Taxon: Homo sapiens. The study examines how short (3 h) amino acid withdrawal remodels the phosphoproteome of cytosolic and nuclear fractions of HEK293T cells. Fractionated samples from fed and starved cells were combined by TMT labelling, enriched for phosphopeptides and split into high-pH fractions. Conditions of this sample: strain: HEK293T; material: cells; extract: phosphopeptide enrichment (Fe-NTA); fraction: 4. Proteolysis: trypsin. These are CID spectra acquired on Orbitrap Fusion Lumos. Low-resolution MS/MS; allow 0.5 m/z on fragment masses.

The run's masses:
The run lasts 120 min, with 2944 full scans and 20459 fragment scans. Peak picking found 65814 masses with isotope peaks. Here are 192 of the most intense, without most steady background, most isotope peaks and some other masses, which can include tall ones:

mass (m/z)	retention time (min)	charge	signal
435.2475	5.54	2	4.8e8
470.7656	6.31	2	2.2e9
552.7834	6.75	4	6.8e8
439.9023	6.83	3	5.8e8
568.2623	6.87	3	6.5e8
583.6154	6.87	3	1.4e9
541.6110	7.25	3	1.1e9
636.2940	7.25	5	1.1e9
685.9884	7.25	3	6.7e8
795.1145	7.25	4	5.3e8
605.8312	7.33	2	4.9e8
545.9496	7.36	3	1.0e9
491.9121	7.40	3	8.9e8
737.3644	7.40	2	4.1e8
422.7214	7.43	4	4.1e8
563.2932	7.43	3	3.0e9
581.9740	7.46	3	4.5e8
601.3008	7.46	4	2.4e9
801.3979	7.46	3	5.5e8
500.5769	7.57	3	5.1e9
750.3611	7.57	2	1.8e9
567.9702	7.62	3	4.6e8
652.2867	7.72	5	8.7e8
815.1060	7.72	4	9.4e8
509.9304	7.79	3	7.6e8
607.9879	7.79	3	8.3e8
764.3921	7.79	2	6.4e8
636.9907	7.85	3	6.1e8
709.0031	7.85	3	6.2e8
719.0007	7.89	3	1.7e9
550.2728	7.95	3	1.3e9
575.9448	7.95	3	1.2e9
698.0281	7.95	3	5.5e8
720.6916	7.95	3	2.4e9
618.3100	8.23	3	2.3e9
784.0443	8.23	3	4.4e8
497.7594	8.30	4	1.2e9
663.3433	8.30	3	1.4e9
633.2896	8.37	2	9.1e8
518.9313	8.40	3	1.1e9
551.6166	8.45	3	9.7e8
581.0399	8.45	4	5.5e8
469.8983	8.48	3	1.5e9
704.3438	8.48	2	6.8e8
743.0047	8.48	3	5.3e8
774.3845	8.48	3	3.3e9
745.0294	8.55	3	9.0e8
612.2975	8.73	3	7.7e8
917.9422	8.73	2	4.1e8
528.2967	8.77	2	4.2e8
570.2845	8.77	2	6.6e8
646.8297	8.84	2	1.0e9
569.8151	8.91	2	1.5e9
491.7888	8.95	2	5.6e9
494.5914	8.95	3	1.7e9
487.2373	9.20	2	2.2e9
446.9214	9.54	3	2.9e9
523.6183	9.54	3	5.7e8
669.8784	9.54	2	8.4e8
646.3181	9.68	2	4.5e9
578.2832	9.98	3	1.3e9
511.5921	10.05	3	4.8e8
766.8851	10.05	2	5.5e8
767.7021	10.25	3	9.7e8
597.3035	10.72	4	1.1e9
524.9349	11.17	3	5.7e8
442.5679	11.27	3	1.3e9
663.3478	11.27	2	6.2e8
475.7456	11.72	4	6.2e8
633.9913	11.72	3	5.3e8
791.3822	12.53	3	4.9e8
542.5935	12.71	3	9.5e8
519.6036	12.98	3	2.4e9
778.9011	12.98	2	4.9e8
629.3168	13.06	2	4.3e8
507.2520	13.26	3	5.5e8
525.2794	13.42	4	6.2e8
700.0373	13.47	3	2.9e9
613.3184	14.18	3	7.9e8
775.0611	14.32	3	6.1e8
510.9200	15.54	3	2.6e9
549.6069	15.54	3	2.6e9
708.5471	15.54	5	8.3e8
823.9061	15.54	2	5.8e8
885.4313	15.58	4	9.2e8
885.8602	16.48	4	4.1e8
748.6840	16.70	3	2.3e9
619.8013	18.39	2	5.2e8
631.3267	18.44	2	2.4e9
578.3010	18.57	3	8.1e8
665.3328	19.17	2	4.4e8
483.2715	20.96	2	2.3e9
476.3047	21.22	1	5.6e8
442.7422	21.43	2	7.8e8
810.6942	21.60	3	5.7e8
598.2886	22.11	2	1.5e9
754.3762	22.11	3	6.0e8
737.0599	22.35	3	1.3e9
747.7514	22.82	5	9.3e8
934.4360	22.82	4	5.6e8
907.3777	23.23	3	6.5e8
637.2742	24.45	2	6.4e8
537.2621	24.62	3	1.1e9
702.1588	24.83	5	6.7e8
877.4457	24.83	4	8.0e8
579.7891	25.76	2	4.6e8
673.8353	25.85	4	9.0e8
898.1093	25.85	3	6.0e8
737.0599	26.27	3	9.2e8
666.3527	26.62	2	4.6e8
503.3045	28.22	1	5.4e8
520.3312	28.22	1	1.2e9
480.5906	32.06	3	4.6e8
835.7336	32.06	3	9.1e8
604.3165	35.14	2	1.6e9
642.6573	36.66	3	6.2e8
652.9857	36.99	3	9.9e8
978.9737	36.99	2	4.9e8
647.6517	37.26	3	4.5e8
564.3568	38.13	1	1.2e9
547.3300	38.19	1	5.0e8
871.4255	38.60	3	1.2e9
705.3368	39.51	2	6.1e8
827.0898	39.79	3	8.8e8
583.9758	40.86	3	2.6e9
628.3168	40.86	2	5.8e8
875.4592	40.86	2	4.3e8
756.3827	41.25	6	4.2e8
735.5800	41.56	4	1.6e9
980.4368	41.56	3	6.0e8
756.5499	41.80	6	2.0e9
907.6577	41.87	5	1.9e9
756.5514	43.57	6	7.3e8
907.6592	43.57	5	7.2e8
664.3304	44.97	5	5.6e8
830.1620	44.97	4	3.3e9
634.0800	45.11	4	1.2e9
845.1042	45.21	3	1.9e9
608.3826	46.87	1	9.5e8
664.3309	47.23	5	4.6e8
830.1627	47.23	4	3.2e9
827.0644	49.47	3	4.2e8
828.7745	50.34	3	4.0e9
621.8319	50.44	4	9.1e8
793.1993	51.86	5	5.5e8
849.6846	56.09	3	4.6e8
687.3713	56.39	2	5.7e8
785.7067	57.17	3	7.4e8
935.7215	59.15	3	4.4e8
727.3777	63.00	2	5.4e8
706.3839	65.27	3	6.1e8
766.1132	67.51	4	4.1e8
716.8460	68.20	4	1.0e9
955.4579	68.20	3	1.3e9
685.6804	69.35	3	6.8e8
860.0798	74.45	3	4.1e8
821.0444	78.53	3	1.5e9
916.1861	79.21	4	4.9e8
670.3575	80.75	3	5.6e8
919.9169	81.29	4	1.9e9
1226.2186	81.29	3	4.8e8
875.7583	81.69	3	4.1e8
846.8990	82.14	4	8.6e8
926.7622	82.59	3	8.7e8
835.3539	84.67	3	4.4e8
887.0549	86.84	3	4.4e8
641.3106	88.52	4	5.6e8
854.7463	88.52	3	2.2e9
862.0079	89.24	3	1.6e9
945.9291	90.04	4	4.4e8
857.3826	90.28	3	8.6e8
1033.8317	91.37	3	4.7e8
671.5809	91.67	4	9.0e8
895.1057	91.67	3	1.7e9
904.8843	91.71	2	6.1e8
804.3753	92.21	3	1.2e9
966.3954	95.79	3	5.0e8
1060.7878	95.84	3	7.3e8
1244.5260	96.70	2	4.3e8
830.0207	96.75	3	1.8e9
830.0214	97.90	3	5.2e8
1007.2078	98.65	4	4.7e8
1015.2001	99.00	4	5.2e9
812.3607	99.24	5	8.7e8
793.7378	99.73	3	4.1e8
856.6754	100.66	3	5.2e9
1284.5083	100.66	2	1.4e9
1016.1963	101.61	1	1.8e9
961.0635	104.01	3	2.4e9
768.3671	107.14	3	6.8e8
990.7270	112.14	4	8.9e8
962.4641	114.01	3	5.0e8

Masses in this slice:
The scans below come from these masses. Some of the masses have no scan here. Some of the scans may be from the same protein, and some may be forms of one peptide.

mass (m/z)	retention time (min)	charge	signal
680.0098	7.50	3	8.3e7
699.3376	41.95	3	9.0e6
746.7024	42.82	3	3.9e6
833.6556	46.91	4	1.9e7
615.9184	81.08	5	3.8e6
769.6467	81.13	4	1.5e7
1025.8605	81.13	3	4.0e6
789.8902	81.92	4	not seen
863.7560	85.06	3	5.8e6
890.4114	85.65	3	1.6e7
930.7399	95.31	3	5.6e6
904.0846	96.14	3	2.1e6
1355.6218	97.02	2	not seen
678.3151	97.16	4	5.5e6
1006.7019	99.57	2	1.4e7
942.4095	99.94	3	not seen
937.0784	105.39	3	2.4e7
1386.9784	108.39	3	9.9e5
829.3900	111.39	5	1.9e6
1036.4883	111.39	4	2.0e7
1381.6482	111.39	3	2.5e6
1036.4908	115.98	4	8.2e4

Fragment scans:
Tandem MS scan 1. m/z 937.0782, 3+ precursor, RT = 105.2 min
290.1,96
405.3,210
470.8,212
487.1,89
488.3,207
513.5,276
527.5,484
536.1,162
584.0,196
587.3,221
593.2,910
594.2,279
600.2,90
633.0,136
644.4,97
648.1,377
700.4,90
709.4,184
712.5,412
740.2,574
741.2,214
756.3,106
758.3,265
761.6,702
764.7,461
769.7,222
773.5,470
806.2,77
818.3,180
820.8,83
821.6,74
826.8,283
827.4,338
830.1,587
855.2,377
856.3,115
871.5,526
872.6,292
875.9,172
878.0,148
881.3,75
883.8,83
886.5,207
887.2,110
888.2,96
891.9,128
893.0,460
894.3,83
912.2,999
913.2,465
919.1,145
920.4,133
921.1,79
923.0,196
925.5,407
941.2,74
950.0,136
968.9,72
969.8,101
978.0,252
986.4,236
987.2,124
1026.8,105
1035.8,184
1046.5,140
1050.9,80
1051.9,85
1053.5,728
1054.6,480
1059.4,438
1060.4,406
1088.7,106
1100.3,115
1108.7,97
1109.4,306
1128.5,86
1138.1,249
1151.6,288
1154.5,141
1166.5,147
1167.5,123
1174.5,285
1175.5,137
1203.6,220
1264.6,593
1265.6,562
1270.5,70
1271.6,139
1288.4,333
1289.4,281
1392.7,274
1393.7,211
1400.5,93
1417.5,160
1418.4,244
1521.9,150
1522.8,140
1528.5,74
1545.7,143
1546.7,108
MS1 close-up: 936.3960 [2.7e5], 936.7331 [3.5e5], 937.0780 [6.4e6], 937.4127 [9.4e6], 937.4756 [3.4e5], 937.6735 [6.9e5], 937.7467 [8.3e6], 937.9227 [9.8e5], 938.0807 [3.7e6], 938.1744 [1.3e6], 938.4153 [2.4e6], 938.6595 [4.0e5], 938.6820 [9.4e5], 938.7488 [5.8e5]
Sequence: [TMT6plex]-EEVGNIS[Phospho]ILQENDFGDFGMDDR [99%]
From: Double-strand-break repair protein rad21 homolog (RAD21, O60216)
Ions assigned:
* 912.2 = y8
* 593.2 = y5
* 1053.5 = b8-98
* 761.6 = b11^2
* 1264.6 = b9
* 830.1 = y14^2
* 740.2 = y6
* 1265.6 = b9 M+1
* 871.5 = b6
* 1054.6 = b8-98 M+1
* 773.5 = y13^2
* 913.2 = y8 M+1
* 1059.4 = y9
* 712.5 = b11-98^2
* 855.2 = y7
* 827.4 = b13-98^2
* 1288.4 = y11
* 1109.4 = b17^2
* 872.6 = b6 M+1
* 1151.6 = b8
* 1174.5 = y10
* 1289.4 = y11 M+1
* 594.2 = y5 M+1
* 1392.7 = b10
* 758.3 = b5
* 978.0 = b15^2
* 986.4 = b16-98^2
* 587.3 = b3
* 741.2 = y6 M+1
* 1393.7 = b10 M+1
* 405.3 = y3
* 488.3 = b2
* 886.5 = y15^2
* 709.4 = y12^2
* 818.3 = b12^2
* 875.9 = b13^2
* 536.1 = y4
* 1417.5 = y12
* 1166.5 = b9-98
* 1545.7 = y13
* 1175.5 = y10 M+1
* 1167.5 = b9-98 M+1
* 856.3 = y7 M+1
* 1546.7 = y13 M+1
* 1088.7 = b18-98^2
* 969.8 = y16^2
* 290.1 = y2
* 1400.5 = y12-17
* 700.4 = y12-18^2
* 1128.5 = b18-18^2
* 921.1 = y16-98^2
* 1528.5 = y13-17
* 821.6 = y14-17^2
* 968.9 = b15-18^2
* 1270.5 = y11-18

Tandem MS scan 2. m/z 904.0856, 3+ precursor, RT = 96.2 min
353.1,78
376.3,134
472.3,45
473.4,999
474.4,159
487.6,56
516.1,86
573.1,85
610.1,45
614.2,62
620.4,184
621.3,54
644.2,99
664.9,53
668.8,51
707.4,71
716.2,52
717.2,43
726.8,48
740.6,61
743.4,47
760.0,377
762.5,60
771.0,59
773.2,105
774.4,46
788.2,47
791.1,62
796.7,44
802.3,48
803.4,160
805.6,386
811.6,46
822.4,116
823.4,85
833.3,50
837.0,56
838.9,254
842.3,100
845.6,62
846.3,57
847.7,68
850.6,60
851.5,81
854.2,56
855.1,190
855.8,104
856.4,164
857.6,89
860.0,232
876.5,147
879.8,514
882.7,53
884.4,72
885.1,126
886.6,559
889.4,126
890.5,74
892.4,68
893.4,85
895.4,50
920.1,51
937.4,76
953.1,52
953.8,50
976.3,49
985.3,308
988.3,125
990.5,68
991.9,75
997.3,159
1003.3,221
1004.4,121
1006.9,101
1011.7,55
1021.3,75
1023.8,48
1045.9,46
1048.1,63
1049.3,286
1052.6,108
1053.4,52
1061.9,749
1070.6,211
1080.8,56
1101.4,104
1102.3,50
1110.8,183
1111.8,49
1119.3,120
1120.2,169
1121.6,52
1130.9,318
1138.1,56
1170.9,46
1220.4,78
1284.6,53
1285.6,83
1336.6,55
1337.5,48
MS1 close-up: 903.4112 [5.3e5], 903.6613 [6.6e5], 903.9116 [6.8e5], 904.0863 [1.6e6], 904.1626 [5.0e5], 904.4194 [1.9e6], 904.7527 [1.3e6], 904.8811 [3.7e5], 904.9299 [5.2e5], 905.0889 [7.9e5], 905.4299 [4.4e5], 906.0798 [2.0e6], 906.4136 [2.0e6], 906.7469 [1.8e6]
Sequence: [Acetyl]-S[Phospho]LQYGAEETPLAGSYGAADSFPK[TMT6plex] [90%]; [Acetyl]-SLQYGAEET[Phospho]PLAGSYGAADSFPK[TMT6plex] [5%]
From: Ras-related GTP-binding protein C (RRAGC, Q9HB90)
Ions assigned, assuming the first:
* 473.4 = y2
* 805.6 = y14^2
* 1130.9 = y20^2
* 985.3 = y17^2
* 1049.3 = y19^2
* 1070.6 = b21-98^2
* 620.4 = y3
* 856.4 = y15^2
* 474.4 = y2 M+1
* 997.3 = b20-98^2
* 876.5 = y6-17
* 376.3 = y1
* 1119.3 = b22-98^2 or b21^2
* 822.4 = y5
* 773.2 = b7-98
* 1101.4 = b9
* 644.2 = b6-98
* 516.1 = b4-98
* 573.1 = b5-98
* 893.4 = y6
* 353.1 = b3-98
* 707.4 = y4
* 614.2 = b4
* 621.3 = y3 M+1
* 1284.6 = b12-98
* 664.9 = y11^2
* 1102.3 = b9 M+1

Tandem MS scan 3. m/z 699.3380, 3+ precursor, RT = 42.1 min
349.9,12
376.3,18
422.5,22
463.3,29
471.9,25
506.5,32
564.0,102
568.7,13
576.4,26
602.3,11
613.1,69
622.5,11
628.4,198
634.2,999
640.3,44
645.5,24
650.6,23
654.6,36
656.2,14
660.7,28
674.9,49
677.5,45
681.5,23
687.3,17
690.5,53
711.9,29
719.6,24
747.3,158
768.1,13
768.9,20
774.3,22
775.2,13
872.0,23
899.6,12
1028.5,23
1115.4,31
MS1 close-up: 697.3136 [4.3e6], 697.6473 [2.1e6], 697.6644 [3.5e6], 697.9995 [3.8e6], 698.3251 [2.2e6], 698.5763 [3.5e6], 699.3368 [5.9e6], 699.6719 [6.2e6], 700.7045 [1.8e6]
Sequence: [TMT6plex]-EGALSRVS[Phospho]DES[Phospho]LSK[TMT6plex] [95%]
From: Sodium-dependent phosphate transporter 2 (SLC20A2, Q08357)
Ions assigned:
* 628.4 = b10-98^2
* 564.0 = b9-98^2
* 613.1 = b9^2
* 677.5 = b10^2
* 506.5 = b8-98^2
* 711.9 = b11-98^2
* 463.3 = y2
* 576.4 = y3
* 471.9 = b7^2
* 645.5 = y4-98
* 774.3 = y5-98
* 422.5 = b6^2
* 775.2 = y5-98 M+1

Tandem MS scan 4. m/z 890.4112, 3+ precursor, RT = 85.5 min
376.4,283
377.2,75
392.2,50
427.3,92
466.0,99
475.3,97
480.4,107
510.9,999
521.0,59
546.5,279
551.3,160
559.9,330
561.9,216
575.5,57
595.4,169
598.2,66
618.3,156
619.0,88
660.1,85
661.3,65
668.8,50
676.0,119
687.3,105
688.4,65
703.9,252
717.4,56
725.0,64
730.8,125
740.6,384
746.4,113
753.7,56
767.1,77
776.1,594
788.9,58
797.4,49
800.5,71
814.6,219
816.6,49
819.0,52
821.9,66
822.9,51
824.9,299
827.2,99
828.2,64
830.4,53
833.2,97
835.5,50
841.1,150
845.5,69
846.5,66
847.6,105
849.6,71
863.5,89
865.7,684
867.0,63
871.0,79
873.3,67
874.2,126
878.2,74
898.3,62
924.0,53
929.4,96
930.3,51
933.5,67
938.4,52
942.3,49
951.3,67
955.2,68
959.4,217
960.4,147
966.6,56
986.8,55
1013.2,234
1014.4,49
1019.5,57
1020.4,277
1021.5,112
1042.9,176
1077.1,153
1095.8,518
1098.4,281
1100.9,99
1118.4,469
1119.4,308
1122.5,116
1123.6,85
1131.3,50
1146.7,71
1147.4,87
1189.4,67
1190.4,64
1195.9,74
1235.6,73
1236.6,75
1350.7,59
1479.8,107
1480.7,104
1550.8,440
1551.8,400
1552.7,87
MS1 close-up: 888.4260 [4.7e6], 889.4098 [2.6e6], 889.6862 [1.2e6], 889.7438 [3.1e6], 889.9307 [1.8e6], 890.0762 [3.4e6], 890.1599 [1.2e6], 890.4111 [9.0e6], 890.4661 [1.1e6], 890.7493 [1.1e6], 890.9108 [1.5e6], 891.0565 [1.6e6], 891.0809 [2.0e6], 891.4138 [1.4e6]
Sequence: [TMT6plex]-YSAPPDVYLDEAPS[Phospho]S[Phospho]PDVK[TMT6plex] isolated at M+1 [99%]
From: Serine/threonine-protein kinase WNK2 (WNK2, Q9Y3S1)
Ions assigned:
* 510.9 = y7-98^2
* 776.1 = b12^2
* 1118.4 = y7
* 1550.8 = b12
* 1551.8 = b12 M+1
* 740.6 = b11^2
* 559.9 = y7^2
* 1119.4 = y7 M+1
* 376.4 = y1
* 1098.4 = b18-98^2
* 546.5 = y8-98^2
* 1020.4 = y7-98
* 959.4 = b7
* 561.9 = b8^2
* 595.4 = y8^2
* 551.3 = b3
* 618.3 = b9^2
* 960.4 = b7 M+1
* 676.0 = b10^2
* 1122.5 = b8
* 480.4 = b2 or b7^2
* 1479.8 = b11
* 687.3 = y4
* 1480.7 = b11 M+1
* 475.3 = y2
* 1147.4 = b18^2
* 660.1 = y9^2
* 1123.6 = b8 M+1
* 377.2 = y1 M+1
* 1235.6 = b9
* 1189.4 = y8
* 725.0 = y11-98^2
* 1350.7 = b10

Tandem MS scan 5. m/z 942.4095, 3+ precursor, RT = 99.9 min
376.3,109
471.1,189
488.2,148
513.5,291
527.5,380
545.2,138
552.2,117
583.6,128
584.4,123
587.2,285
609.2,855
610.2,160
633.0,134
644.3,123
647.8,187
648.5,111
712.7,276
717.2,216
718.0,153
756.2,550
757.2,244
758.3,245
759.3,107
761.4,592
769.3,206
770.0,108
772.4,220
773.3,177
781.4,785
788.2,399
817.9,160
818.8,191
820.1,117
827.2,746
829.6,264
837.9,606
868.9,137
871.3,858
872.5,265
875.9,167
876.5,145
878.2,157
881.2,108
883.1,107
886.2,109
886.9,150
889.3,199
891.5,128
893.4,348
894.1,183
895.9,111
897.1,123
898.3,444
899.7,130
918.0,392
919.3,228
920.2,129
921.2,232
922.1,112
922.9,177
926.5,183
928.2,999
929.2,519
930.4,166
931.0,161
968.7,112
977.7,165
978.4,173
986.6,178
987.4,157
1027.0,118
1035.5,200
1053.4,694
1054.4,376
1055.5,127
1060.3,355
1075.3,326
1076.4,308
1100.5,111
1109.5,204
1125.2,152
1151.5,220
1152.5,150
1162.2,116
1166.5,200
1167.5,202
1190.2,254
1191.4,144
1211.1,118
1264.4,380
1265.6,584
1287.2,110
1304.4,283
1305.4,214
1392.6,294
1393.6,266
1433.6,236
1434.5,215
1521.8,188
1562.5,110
Against scan 1, this peptide measures about 15.99 Da heavier. The peaks in common include scan 1's b2, b3, b5, b8, b9, b10, b11^2 and b13^2. Shifted by that mass: scan 1's y4 to 552.2, y5 to 609.2, y6 to 756.2, y8 to 928.2, y9 to 1075.3.
Sequence: [TMT6plex]-EEVGNIS[Phospho]ILQENDFGDFGM[Oxidation]DDR [99%]
From: Double-strand-break repair protein rad21 homolog (RAD21, O60216)
Ions assigned:
* 928.2 = y8
* 871.3 = b6 or y7
* 609.2 = y5
* 781.4 = y13^2
* 827.2 = b13-98^2
* 1053.4 = b8-98
* 837.9 = y14^2
* 761.4 = b11^2
* 756.2 = y6
* 929.2 = y8 M+1
* 1264.4 = b9
* 1054.4 = b8-98 M+1
* 1075.3 = y9
* 1392.6 = b10
* 587.2 = b3
* 1304.4 = y11
* 1393.6 = b10 M+1
* 758.3 = b5
* 757.2 = y6 M+1
* 1151.5 = b8
* 717.2 = y12^2
* 1305.4 = y11 M+1
* 769.3 = b12-98^2
* 1166.5 = b9-98
* 1035.5 = b16^2
* 818.8 = b12^2
* 986.6 = b16-98^2
* 875.9 = b13^2
* 977.7 = y16^2 or b15^2
* 610.2 = y5 M+1
* 1152.5 = b8 M+1
* 488.2 = b2
* 644.3 = b4
* 1211.1 = b19^2
* 552.2 = y4
* 1162.2 = b19-98^2
* 759.3 = b5 M+1

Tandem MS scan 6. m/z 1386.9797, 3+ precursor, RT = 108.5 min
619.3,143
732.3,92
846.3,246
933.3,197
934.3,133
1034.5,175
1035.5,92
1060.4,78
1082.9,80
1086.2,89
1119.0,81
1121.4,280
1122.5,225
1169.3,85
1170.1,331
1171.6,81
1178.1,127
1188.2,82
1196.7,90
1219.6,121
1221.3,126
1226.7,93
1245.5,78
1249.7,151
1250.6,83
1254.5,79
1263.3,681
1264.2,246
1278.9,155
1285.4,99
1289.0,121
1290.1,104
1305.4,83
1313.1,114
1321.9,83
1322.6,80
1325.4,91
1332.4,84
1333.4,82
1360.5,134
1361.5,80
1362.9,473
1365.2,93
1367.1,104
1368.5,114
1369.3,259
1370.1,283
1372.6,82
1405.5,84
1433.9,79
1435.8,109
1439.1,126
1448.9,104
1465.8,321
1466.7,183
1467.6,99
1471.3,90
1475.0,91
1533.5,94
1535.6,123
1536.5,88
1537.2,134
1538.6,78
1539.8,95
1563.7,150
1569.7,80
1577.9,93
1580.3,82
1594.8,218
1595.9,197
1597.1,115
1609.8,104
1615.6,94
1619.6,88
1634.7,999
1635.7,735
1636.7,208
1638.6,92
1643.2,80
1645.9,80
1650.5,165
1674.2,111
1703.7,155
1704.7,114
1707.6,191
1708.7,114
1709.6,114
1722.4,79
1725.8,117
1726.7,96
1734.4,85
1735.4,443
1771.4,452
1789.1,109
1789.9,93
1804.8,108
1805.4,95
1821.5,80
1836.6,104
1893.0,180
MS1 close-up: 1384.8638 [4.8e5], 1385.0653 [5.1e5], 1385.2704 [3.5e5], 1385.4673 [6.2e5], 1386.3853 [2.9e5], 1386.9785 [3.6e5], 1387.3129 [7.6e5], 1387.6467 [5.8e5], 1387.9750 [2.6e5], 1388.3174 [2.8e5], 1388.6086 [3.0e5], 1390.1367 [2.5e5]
Sequence: [TMT6plex]-EGS[Phospho]AFEDDDM[Oxidation]LVSTTTSNLLLESEQSTSNLNEK[TMT6plex] [95%]
From: Double-strand-break repair protein rad21 homolog (RAD21, O60216)
Ions assigned:
* 1634.7 = b12
* 1635.7 = b12 M+1
* 1263.3 = y21^2
* 1170.1 = b19^2
* 1465.8 = y11
* 1121.4 = y8
* 1369.3 = y23^2
* 846.3 = y5
* 1122.5 = y8 M+1
* 1594.8 = y12
* 1595.9 = y12 M+1
* 933.3 = y6
* 1707.6 = y13
* 1466.7 = y11 M+1
* 1034.5 = y7
* 1249.7 = y9
* 619.3 = y3
* 934.3 = y6 M+1
* 1535.6 = b11
* 1219.6 = y20^2
* 1708.7 = y13 M+1
* 1789.1 = y30^2
* 1226.7 = b20^2
* 732.3 = y4
* 1035.5 = y7 M+1
* 1169.3 = y19^2
* 1250.6 = y9 M+1
* 1433.9 = y24-18^2

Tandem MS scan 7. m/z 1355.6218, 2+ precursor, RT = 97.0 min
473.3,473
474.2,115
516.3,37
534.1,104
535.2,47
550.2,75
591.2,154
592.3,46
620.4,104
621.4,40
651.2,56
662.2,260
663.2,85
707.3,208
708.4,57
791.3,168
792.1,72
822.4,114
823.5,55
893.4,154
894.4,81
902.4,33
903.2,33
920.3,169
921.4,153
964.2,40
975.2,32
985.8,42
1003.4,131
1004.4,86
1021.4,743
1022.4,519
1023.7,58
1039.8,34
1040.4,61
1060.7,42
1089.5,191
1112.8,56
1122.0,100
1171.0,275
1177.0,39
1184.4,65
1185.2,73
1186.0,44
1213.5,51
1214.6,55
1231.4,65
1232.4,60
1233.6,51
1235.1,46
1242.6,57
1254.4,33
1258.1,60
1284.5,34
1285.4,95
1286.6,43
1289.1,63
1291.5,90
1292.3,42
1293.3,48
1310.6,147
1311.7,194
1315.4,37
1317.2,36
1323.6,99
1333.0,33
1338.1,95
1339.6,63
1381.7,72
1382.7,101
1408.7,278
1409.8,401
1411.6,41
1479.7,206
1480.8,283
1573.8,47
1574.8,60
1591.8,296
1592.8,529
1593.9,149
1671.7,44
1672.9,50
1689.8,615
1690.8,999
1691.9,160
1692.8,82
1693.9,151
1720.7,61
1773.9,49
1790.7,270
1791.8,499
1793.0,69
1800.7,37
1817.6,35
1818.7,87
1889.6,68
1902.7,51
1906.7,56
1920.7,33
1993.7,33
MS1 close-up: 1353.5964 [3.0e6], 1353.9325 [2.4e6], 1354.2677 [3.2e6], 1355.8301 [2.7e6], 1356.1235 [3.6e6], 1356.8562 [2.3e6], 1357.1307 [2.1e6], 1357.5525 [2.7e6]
The same neutral mass as scan 2, at another charge. A modification may sit on another residue here, which would move the fragments between the two sites. The peaks in common include scan 2's y2, y3, y4, y5 and y6.
Sequence: [Acetyl]-SLQYGAEETPLAGS[Phospho]YGAADSFPK[TMT6plex] [95%]
From: Ras-related GTP-binding protein C (RRAGC, Q9HB90)
Ions assigned:
* 1021.4 = b9 or y8
* 1689.8 = y14
* 1592.8 = y13
* 473.3 = y2
* 1591.8 = y14-98
* 1408.7 = y11
* 1171.0 = y20^2
* 1790.7 = y15 or b18-98
* 662.2 = b6
* 707.3 = y4
* 1479.7 = y12
* 920.3 = b8
* 791.3 = b7
* 591.2 = b5
* 893.4 = y6
* 1593.9 = y13 M+1
* 1310.6 = y11-98
* 1003.4 = b9-18
* 474.2 = y2 M+1
* 822.4 = y5
* 534.1 = b4
* 620.4 = y3
* 1291.5 = y22^2
* 663.2 = b6 M+1
* 894.4 = y6 M+1
* 1381.7 = y12-98
* 1184.4 = y9
* 1231.4 = b11
* 1232.4 = b11 M+1
* 1574.8 = y13-18
* 708.4 = y4 M+1
* 1214.6 = b11-17
* 823.5 = y5 M+1
* 1902.7 = y16-17
* 1213.5 = b11-18
* 1773.9 = y15-17
* 535.2 = b4 M+1
* 592.3 = b5 M+1
* 621.4 = y3 M+1
* 516.3 = b4-18
* 1800.7 = b17-17
* 1817.6 = b17
* 1284.5 = b12-18
* 902.4 = b8-18

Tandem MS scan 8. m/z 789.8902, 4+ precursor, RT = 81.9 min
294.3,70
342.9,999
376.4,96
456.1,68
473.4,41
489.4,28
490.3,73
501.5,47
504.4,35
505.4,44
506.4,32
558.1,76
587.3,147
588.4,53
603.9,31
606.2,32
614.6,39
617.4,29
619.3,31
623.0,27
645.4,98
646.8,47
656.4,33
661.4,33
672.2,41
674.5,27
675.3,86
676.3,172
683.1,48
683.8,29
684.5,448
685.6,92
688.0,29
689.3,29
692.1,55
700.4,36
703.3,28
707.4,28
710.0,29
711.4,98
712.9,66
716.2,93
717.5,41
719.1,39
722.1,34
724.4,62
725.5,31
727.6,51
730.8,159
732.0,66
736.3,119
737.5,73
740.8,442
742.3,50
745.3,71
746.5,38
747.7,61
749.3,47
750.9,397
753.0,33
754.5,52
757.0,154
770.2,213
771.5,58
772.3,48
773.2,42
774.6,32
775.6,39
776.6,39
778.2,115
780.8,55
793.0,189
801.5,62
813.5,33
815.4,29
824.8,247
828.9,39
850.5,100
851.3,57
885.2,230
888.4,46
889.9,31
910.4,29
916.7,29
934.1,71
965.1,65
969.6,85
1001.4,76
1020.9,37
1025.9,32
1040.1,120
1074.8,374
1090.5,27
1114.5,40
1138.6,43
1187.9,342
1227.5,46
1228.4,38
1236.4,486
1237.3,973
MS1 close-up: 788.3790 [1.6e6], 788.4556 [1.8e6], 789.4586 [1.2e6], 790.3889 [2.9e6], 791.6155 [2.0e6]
Sequence: [TMT6plex]-EELAEAEIIK[TMT6plex]DS[Phospho]PDS[Phospho]PEPPNK[TMT6plex] isolated at M+1 [99%]
From: Integrator complex subunit 13 (INTS13, Q9NVM9)
Ions assigned:
* 342.9 = y4^2
* 1236.4 = b18-98^2 or b17^2
* 684.5 = y4
* 1074.8 = b15-98^2
* 1187.9 = b17-98^2
* 885.2 = b12-98^2
* 793.0 = b10^2
* 587.3 = y3
* 1040.1 = b14^2
* 850.5 = b11^2
* 645.4 = y9^2
* 376.4 = y1
* 685.6 = y4 M+1
* 1001.4 = b7
* 801.5 = b5
* 588.4 = y3 M+1
* 813.5 = y5

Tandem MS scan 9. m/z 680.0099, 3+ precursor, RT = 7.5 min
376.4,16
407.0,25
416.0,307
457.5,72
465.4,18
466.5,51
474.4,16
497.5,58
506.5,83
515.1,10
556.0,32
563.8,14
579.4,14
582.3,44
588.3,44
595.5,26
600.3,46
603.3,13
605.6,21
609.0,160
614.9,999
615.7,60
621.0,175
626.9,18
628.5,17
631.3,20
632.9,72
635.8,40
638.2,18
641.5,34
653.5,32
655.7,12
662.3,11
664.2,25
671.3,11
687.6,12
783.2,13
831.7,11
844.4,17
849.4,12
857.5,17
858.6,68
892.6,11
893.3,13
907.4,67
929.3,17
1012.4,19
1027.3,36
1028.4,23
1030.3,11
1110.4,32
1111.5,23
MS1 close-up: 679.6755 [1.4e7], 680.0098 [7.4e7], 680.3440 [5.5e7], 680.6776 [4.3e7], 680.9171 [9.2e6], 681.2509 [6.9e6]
Sequence: [TMT6plex]-RT[Phospho]SEEDT[Phospho]PK[TMT6plex]K[TMT6plex] [60%]; [TMT6plex]-RTS[Phospho]EEDT[Phospho]PK[TMT6plex]K[TMT6plex] [35%]
From: Inhibitor of growth protein 5 (ING5, Q8WYH8)
Ions assigned, assuming the first:
* 416.0 = y3^2
* 506.5 = y4^2
* 457.5 = y4-98^2
* 1027.3 = b6
* 653.5 = b8^2
* 556.0 = b7-98^2
* 1110.4 = b7-98
* 1028.4 = b6 M+1
* 1111.5 = b7-98 M+1

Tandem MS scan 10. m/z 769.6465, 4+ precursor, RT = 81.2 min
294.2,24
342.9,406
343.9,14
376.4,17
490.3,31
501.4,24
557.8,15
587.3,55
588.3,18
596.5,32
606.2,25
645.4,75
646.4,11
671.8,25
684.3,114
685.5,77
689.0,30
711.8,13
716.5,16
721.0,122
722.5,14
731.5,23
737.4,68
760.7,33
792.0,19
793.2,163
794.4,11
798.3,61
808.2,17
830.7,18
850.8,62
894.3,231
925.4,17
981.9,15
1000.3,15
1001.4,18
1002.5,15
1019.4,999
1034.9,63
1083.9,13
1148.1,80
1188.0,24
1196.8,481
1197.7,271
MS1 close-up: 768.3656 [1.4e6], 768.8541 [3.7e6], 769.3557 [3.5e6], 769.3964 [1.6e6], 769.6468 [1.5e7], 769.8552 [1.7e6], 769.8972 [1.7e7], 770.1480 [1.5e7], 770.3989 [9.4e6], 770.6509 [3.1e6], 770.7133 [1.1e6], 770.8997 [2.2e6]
Sequence: [TMT6plex]-EELAEAEIIK[TMT6plex]DSPDS[Phospho]PEPPNK[TMT6plex] [95%]
From: Integrator complex subunit 13 (INTS13, Q9NVM9)
Ions assigned:
* 1196.8 = b17^2
* 342.9 = y4^2
* 894.3 = b12^2
* 793.2 = b10^2
* 684.3 = y4
* 645.4 = y9^2
* 737.4 = y11-18^2
* 1034.9 = b15-98^2
* 850.8 = b11^2
* 587.3 = y3
* 596.5 = y9-98^2
* 689.0 = y10^2
* 294.2 = y3^2
* 588.3 = y3 M+1

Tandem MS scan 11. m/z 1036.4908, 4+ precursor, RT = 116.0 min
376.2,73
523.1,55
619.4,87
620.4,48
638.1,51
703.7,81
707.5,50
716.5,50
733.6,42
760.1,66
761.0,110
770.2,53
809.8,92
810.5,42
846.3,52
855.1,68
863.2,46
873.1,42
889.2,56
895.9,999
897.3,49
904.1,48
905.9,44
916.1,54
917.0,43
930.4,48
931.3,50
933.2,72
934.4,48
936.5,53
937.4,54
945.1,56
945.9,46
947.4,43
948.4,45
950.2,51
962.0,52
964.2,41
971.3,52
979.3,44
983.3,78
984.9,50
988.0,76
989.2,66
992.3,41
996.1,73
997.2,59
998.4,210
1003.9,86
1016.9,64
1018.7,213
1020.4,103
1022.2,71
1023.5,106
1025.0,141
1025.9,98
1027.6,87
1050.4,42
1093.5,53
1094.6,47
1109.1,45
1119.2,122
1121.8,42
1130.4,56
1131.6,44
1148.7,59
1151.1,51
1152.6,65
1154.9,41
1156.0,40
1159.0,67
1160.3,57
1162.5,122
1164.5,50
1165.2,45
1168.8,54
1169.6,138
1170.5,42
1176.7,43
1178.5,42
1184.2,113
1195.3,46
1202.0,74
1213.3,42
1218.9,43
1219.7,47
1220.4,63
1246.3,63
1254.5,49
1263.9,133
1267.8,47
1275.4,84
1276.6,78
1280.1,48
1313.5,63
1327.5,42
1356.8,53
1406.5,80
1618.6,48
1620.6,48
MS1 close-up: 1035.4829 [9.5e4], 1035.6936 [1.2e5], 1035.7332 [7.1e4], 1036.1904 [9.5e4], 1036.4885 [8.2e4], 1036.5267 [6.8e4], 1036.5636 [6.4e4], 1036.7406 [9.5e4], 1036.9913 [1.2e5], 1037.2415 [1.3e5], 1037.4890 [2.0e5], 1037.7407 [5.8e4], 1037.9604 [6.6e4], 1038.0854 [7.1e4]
Against scan 6, the neutral mass is about 15.98 Da lighter. The peaks in common include scan 6's y3 and y20^2. Moved by the same mass, divided by the ion's charge: scan 6's b12 to 1618.6, b19^2 to 1162.5.
Sequence: [TMT6plex]-EGS[Phospho]AFEDDDMLVSTTTSNLLLESEQSTSNLNEK[TMT6plex] [90%]
From: Double-strand-break repair protein rad21 homolog (RAD21, O60216)
Ions assigned:
* 1025.0 = y16^2
* 1169.6 = b20-98^2 or y19^2
* 1162.5 = b19^2
* 809.8 = b12^2
* 619.4 = y3
* 1027.6 = b7-18
* 1275.4 = b9 or b21^2
* 703.7 = b10^2
* 1406.5 = b10
* 376.2 = y1
* 930.4 = b6
* 1618.6 = b12
* 1219.7 = y20^2
* 947.4 = b7-98

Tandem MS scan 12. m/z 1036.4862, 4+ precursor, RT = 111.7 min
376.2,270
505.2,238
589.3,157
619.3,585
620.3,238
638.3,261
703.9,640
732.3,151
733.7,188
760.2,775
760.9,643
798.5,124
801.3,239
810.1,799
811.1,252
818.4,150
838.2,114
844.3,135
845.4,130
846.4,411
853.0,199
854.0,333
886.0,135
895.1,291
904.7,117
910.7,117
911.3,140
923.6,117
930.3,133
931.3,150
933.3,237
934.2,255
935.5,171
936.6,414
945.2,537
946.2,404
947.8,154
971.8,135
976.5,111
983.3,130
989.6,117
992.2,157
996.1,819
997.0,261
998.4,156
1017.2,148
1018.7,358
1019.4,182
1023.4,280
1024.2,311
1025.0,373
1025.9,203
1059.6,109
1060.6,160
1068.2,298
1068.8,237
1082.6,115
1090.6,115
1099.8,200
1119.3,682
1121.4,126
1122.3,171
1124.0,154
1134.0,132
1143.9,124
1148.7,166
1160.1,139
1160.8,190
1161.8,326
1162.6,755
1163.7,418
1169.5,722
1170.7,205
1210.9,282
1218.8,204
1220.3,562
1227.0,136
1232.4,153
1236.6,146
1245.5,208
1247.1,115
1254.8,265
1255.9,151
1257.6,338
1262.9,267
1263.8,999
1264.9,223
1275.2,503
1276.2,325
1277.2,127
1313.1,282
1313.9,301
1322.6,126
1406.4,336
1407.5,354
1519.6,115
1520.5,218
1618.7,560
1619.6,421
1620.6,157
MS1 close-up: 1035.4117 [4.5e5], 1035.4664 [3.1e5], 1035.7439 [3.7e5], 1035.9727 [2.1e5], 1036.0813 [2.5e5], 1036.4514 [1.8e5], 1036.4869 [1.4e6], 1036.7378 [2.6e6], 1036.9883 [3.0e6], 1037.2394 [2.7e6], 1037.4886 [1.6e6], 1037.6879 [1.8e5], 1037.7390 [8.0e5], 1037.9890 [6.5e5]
The same precursor as scan 11, but 4 min earlier. The peaks in common include scan 11's b6, b10, b12, y1, y3 and y16^2.
Sequence: [TMT6plex]-EGS[Phospho]AFEDDDMLVSTTTSNLLLESEQSTSNLNEK[TMT6plex] [98%]
From: Double-strand-break repair protein rad21 homolog (RAD21, O60216)
Ions assigned:
* 996.1 = b16-18^2
* 1169.5 = y19^2 or b20-98^2
* 619.3 = y3
* 1618.7 = b12
* 1275.2 = b21^2 or b9
* 1619.6 = b12 M+1
* 846.4 = y5
* 1025.0 = y16^2
* 1407.5 = b10 M+1
* 1406.4 = b10
* 1161.8 = b19^2
* 1068.2 = y17^2
* 1313.1 = y22^2
* 376.2 = y1
* 1262.9 = y21^2
* 801.3 = b5
* 620.3 = y3 M+1
* 505.2 = y2
* 933.3 = y6
* 1520.5 = b12-98
* 1218.8 = b20^2
* 732.3 = y4
* 930.3 = b6
* 1121.4 = y8
* 1519.6 = b11

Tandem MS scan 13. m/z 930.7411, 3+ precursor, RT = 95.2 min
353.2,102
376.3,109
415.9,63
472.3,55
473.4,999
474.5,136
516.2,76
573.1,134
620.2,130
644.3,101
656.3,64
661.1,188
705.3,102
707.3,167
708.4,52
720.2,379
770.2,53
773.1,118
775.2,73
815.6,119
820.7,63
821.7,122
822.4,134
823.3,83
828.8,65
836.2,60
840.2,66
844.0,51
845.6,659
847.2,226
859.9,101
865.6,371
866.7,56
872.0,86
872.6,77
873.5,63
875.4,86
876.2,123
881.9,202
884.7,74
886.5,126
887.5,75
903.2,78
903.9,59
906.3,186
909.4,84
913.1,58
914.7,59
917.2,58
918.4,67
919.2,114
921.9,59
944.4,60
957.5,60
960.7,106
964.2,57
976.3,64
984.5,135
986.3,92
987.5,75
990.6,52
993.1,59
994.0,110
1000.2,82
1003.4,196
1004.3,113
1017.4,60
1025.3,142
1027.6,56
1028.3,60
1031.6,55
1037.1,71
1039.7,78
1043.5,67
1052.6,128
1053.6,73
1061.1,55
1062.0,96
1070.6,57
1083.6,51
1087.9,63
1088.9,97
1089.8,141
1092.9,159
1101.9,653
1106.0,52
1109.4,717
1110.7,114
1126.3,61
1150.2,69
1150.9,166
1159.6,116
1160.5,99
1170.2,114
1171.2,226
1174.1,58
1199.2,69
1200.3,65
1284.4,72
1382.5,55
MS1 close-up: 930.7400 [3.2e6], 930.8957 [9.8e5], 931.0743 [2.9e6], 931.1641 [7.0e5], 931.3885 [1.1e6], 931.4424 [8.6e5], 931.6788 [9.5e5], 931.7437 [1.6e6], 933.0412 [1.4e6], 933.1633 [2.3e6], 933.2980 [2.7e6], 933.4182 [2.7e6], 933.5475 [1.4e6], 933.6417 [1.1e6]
Compared with scan 2, this peptide measures about 79.97 Da heavier. Recurring here: that scan's y1, y2, y3, y4 and y5. Shifted by that mass, divided by the ion's charge: scan 2's y11^2 to 705.3, y14^2 to 845.6, y17^2 to 1025.3, y19^2 to 1088.9.
Sequence: [Acetyl]-S[Phospho]LQYGAEETPLAGS[Phospho]YGAADSFPK[TMT6plex] [75%]; [Acetyl]-S[Phospho]LQYGAEETPLAGSY[Phospho]GAADSFPK[TMT6plex] [15%]
From: Ras-related GTP-binding protein C (RRAGC, Q9HB90)
Ions assigned, assuming the first:
* 473.4 = y2
* 845.6 = y14^2
* 720.2 = b13^2
* 1003.4 = b9-98
* 707.3 = y4
* 1025.3 = y17^2
* 474.5 = y2 M+1
* 573.1 = b5-98
* 822.4 = y5
* 620.2 = y3
* 1159.6 = b21^2
* 1110.7 = b21-98^2
* 1004.3 = b9-98 M+1
* 376.3 = y1
* 960.7 = y16^2
* 353.2 = b3-98
* 705.3 = y11^2
* 644.3 = b6-98
* 1088.9 = y19^2
* 875.4 = y6-18
* 823.3 = y5 M+1
* 1000.2 = b8
* 516.2 = b4-98
* 1037.1 = b20-98^2
* 1382.5 = b12
* 708.4 = y4 M+1

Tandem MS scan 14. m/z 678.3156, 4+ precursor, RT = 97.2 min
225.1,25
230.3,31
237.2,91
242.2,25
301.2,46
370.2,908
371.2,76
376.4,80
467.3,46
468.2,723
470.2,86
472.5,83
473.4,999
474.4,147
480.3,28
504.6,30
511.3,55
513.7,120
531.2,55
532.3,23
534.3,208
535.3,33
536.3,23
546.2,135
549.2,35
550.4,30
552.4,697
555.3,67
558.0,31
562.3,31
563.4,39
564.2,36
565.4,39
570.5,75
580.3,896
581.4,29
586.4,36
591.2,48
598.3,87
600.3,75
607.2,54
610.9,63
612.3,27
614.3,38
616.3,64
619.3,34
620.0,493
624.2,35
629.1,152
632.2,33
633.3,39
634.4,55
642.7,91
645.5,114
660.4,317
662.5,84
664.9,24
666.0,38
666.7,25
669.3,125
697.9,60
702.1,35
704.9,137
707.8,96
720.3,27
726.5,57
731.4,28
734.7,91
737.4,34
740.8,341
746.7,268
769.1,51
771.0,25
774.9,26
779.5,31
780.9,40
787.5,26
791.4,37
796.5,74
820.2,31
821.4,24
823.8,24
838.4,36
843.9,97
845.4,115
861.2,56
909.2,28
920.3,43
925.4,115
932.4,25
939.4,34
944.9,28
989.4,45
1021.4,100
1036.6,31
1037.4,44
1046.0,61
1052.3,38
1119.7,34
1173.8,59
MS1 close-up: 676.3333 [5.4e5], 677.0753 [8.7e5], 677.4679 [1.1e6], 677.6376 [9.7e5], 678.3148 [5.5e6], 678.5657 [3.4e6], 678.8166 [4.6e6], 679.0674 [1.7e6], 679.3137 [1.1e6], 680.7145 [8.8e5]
The same neutral mass as scan 7, in a different charge state and at about the same time. A modification may sit on another residue here, which would move the fragments between the two sites. The peaks in common include that scan's b4, b5, b6, b7, b8 and y2.
Sequence: [Acetyl]-SLQYGAEET[Phospho]PLAGSYGAADSFPK[TMT6plex] [75%]; [Acetyl]-SLQYGAEETPLAGSY[Phospho]GAADSFPK[TMT6plex] [15%]; [Acetyl]-SLQYGAEETPLAGS[Phospho]YGAADSFPK[TMT6plex] [5%]
From: Ras-related GTP-binding protein C (RRAGC, Q9HB90)
Ions assigned, assuming the first:
* 473.4 = y2
* 534.3 = b4
* 474.4 = y2 M+1
* 845.4 = b15^2
* 1021.4 = y8
* 642.7 = b12-98^2
* 237.2 = y2^2
* 662.5 = b6
* 376.4 = y1
* 591.2 = b5
* 920.3 = b8
* 791.4 = b7
* 535.3 = b4 M+1
* 225.1 = b2-18

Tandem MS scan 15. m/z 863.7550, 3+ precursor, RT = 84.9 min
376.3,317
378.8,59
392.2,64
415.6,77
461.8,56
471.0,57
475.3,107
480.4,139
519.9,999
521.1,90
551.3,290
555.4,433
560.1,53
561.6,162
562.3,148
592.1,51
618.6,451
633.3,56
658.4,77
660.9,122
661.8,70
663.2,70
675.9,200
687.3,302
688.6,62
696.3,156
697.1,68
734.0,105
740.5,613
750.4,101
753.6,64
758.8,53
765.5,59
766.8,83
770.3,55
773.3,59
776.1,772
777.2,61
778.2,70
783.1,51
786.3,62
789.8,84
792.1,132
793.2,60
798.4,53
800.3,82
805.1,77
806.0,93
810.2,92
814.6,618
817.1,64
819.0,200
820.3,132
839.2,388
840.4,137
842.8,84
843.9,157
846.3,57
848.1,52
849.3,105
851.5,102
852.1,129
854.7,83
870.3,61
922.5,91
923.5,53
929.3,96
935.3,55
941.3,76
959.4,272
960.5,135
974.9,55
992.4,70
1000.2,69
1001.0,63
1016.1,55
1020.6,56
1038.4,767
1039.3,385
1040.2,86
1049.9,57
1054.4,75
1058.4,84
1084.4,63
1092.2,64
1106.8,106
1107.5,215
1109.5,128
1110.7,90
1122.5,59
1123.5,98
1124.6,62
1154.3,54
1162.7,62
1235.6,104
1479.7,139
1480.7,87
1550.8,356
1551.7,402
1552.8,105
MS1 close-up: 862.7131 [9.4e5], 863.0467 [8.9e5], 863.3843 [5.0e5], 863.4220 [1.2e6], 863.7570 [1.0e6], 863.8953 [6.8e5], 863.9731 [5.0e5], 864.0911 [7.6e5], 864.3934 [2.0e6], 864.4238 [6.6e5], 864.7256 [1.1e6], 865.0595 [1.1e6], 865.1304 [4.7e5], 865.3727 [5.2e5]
Sequence: [TMT6plex]-YSAPPDVYLDEAPSS[Phospho]PDVK[TMT6plex] isolated at M+1 [95%]
From: Serine/threonine-protein kinase WNK2 (WNK2, Q9Y3S1)
Ions assigned:
* 519.9 = y7^2
* 776.1 = b12^2
* 1038.4 = y7
* 740.5 = b11^2
* 618.6 = b9^2
* 555.4 = y8^2
* 1551.7 = b12 M+1
* 1039.3 = y7 M+1
* 1550.8 = b12
* 376.3 = y1
* 687.3 = y4
* 551.3 = b3
* 959.4 = b7
* 675.9 = b10^2
* 1479.7 = b11
* 480.4 = b2 or b7^2
* 960.5 = b7 M+1
* 1109.5 = y8
* 475.3 = y2
* 734.0 = y11^2
* 1235.6 = b9
* 922.5 = y14^2
* 1110.7 = y8 M+1
* 1480.7 = b11 M+1
* 1058.4 = b18-98^2
* 766.8 = b12-18^2 or y12-98^2
* 378.8 = y5-98^2
* 1122.5 = b8

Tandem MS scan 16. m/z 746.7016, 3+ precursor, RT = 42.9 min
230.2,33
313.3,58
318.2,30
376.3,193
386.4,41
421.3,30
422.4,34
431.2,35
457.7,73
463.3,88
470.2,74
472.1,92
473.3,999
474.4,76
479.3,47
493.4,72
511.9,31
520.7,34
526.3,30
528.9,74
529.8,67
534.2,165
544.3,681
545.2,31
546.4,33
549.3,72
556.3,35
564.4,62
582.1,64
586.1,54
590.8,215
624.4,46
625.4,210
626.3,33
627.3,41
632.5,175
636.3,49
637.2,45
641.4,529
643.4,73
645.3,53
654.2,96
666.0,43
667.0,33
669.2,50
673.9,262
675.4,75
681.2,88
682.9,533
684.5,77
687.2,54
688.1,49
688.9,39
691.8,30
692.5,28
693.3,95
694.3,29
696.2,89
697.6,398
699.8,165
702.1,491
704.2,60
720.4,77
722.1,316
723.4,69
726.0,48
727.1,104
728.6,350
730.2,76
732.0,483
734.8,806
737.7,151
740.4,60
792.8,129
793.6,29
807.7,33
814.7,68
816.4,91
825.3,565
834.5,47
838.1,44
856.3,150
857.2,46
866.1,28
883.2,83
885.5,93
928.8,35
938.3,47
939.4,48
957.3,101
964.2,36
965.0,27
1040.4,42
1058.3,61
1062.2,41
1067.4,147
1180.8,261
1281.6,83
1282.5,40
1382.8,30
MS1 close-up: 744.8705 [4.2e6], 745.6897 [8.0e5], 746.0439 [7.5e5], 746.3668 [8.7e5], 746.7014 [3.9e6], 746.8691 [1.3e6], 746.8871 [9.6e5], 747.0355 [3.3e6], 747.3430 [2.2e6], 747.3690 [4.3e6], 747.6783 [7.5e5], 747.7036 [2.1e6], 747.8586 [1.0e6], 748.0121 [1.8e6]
Sequence: [TMT6plex]-GVYSSTNELTTDST[Phospho]PK[TMT6plex] [95%]
From: NEDD4-binding protein 1 (N4BP1, O75113)
Ions assigned:
* 473.3 = y2
* 682.9 = b11-18^2
* 641.4 = b10^2
* 1180.8 = b9
* 590.8 = b9^2
* 376.3 = y1
* 632.5 = b10-18^2
* 534.2 = b8^2
* 856.3 = y5
* 1067.4 = b8
* 792.8 = b13^2 or y12-18^2
* 957.3 = y6
* 654.2 = y3
* 1281.6 = b10
* 883.2 = b15-98^2 or b14^2
* 474.4 = y2 M+1
* 643.4 = y4-98
* 549.3 = b3
* 1058.3 = y7
* 939.4 = y6-18
* 834.5 = b14-98^2
* 857.2 = y5 M+1
* 1040.4 = y7-18
* 1282.5 = b10 M+1
* 556.3 = y3-98
* 1382.8 = b11

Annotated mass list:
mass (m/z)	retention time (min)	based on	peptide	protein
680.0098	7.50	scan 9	[TMT6plex]-RT[Phospho]SEEDT[Phospho]PK[TMT6plex]K[TMT6plex] (site uncertain)	ING5
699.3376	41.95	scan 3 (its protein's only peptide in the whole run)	[TMT6plex]-EGALSRVS[Phospho]DES[Phospho]LSK[TMT6plex]	SLC20A2 (rests on one peptide)
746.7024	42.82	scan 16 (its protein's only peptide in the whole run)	[TMT6plex]-GVYSSTNELTTDST[Phospho]PK[TMT6plex]	N4BP1 (rests on one peptide)
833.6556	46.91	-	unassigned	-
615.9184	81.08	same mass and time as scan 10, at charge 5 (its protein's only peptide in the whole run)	[TMT6plex]-EELAEAEIIK[TMT6plex]DSPDS[Phospho]PEPPNK[TMT6plex]	INTS13 (rests on one peptide)
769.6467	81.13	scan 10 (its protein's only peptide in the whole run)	[TMT6plex]-EELAEAEIIK[TMT6plex]DSPDS[Phospho]PEPPNK[TMT6plex]	INTS13 (rests on one peptide)
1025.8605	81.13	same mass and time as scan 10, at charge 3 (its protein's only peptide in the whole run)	[TMT6plex]-EELAEAEIIK[TMT6plex]DSPDS[Phospho]PEPPNK[TMT6plex]	INTS13 (rests on one peptide)
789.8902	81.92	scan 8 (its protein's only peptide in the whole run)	[TMT6plex]-EELAEAEIIK[TMT6plex]DS[Phospho]PDS[Phospho]PEPPNK[TMT6plex] isolated at M+1	INTS13 (rests on one peptide)
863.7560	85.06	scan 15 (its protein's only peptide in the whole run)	[TMT6plex]-YSAPPDVYLDEAPSS[Phospho]PDVK[TMT6plex] isolated at M+1	WNK2 (rests on one peptide)
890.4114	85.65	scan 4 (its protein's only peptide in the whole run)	[TMT6plex]-YSAPPDVYLDEAPS[Phospho]S[Phospho]PDVK[TMT6plex] isolated at M+1	WNK2 (rests on one peptide)
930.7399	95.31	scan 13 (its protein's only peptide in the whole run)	[Acetyl]-S[Phospho]LQYGAEETPLAGS[Phospho]YGAADSFPK[TMT6plex] (site uncertain)	RRAGC (rests on one peptide)
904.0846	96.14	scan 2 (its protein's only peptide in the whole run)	[Acetyl]-S[Phospho]LQYGAEETPLAGSYGAADSFPK[TMT6plex] (site uncertain)	RRAGC (rests on one peptide)
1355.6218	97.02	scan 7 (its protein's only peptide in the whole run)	[Acetyl]-SLQYGAEETPLAGS[Phospho]YGAADSFPK[TMT6plex]	RRAGC (rests on one peptide)
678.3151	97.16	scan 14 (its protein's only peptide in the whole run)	[Acetyl]-SLQYGAEET[Phospho]PLAGSYGAADSFPK[TMT6plex] (site uncertain)	RRAGC (rests on one peptide)
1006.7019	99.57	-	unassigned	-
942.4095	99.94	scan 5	[TMT6plex]-EEVGNIS[Phospho]ILQENDFGDFGM[Oxidation]DDR	RAD21
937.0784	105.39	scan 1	[TMT6plex]-EEVGNIS[Phospho]ILQENDFGDFGMDDR	RAD21
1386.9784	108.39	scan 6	[TMT6plex]-EGS[Phospho]AFEDDDM[Oxidation]LVSTTTSNLLLESEQSTSNLNEK[TMT6plex]	RAD21
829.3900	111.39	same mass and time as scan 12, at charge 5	[TMT6plex]-EGS[Phospho]AFEDDDMLVSTTTSNLLLESEQSTSNLNEK[TMT6plex]	RAD21
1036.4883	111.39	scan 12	[TMT6plex]-EGS[Phospho]AFEDDDMLVSTTTSNLLLESEQSTSNLNEK[TMT6plex]	RAD21
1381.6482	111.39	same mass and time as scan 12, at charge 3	[TMT6plex]-EGS[Phospho]AFEDDDMLVSTTTSNLLLESEQSTSNLNEK[TMT6plex]	RAD21
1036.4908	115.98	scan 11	[TMT6plex]-EGS[Phospho]AFEDDDMLVSTTTSNLLLESEQSTSNLNEK[TMT6plex]	RAD21

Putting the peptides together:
- Scans 1, 5, 6, 11 and 12: 2 peptides of Double-strand-break repair protein rad21 homolog (RAD21, O60216). These scans cover residues 147-168 and 173-205 of its 631 residues.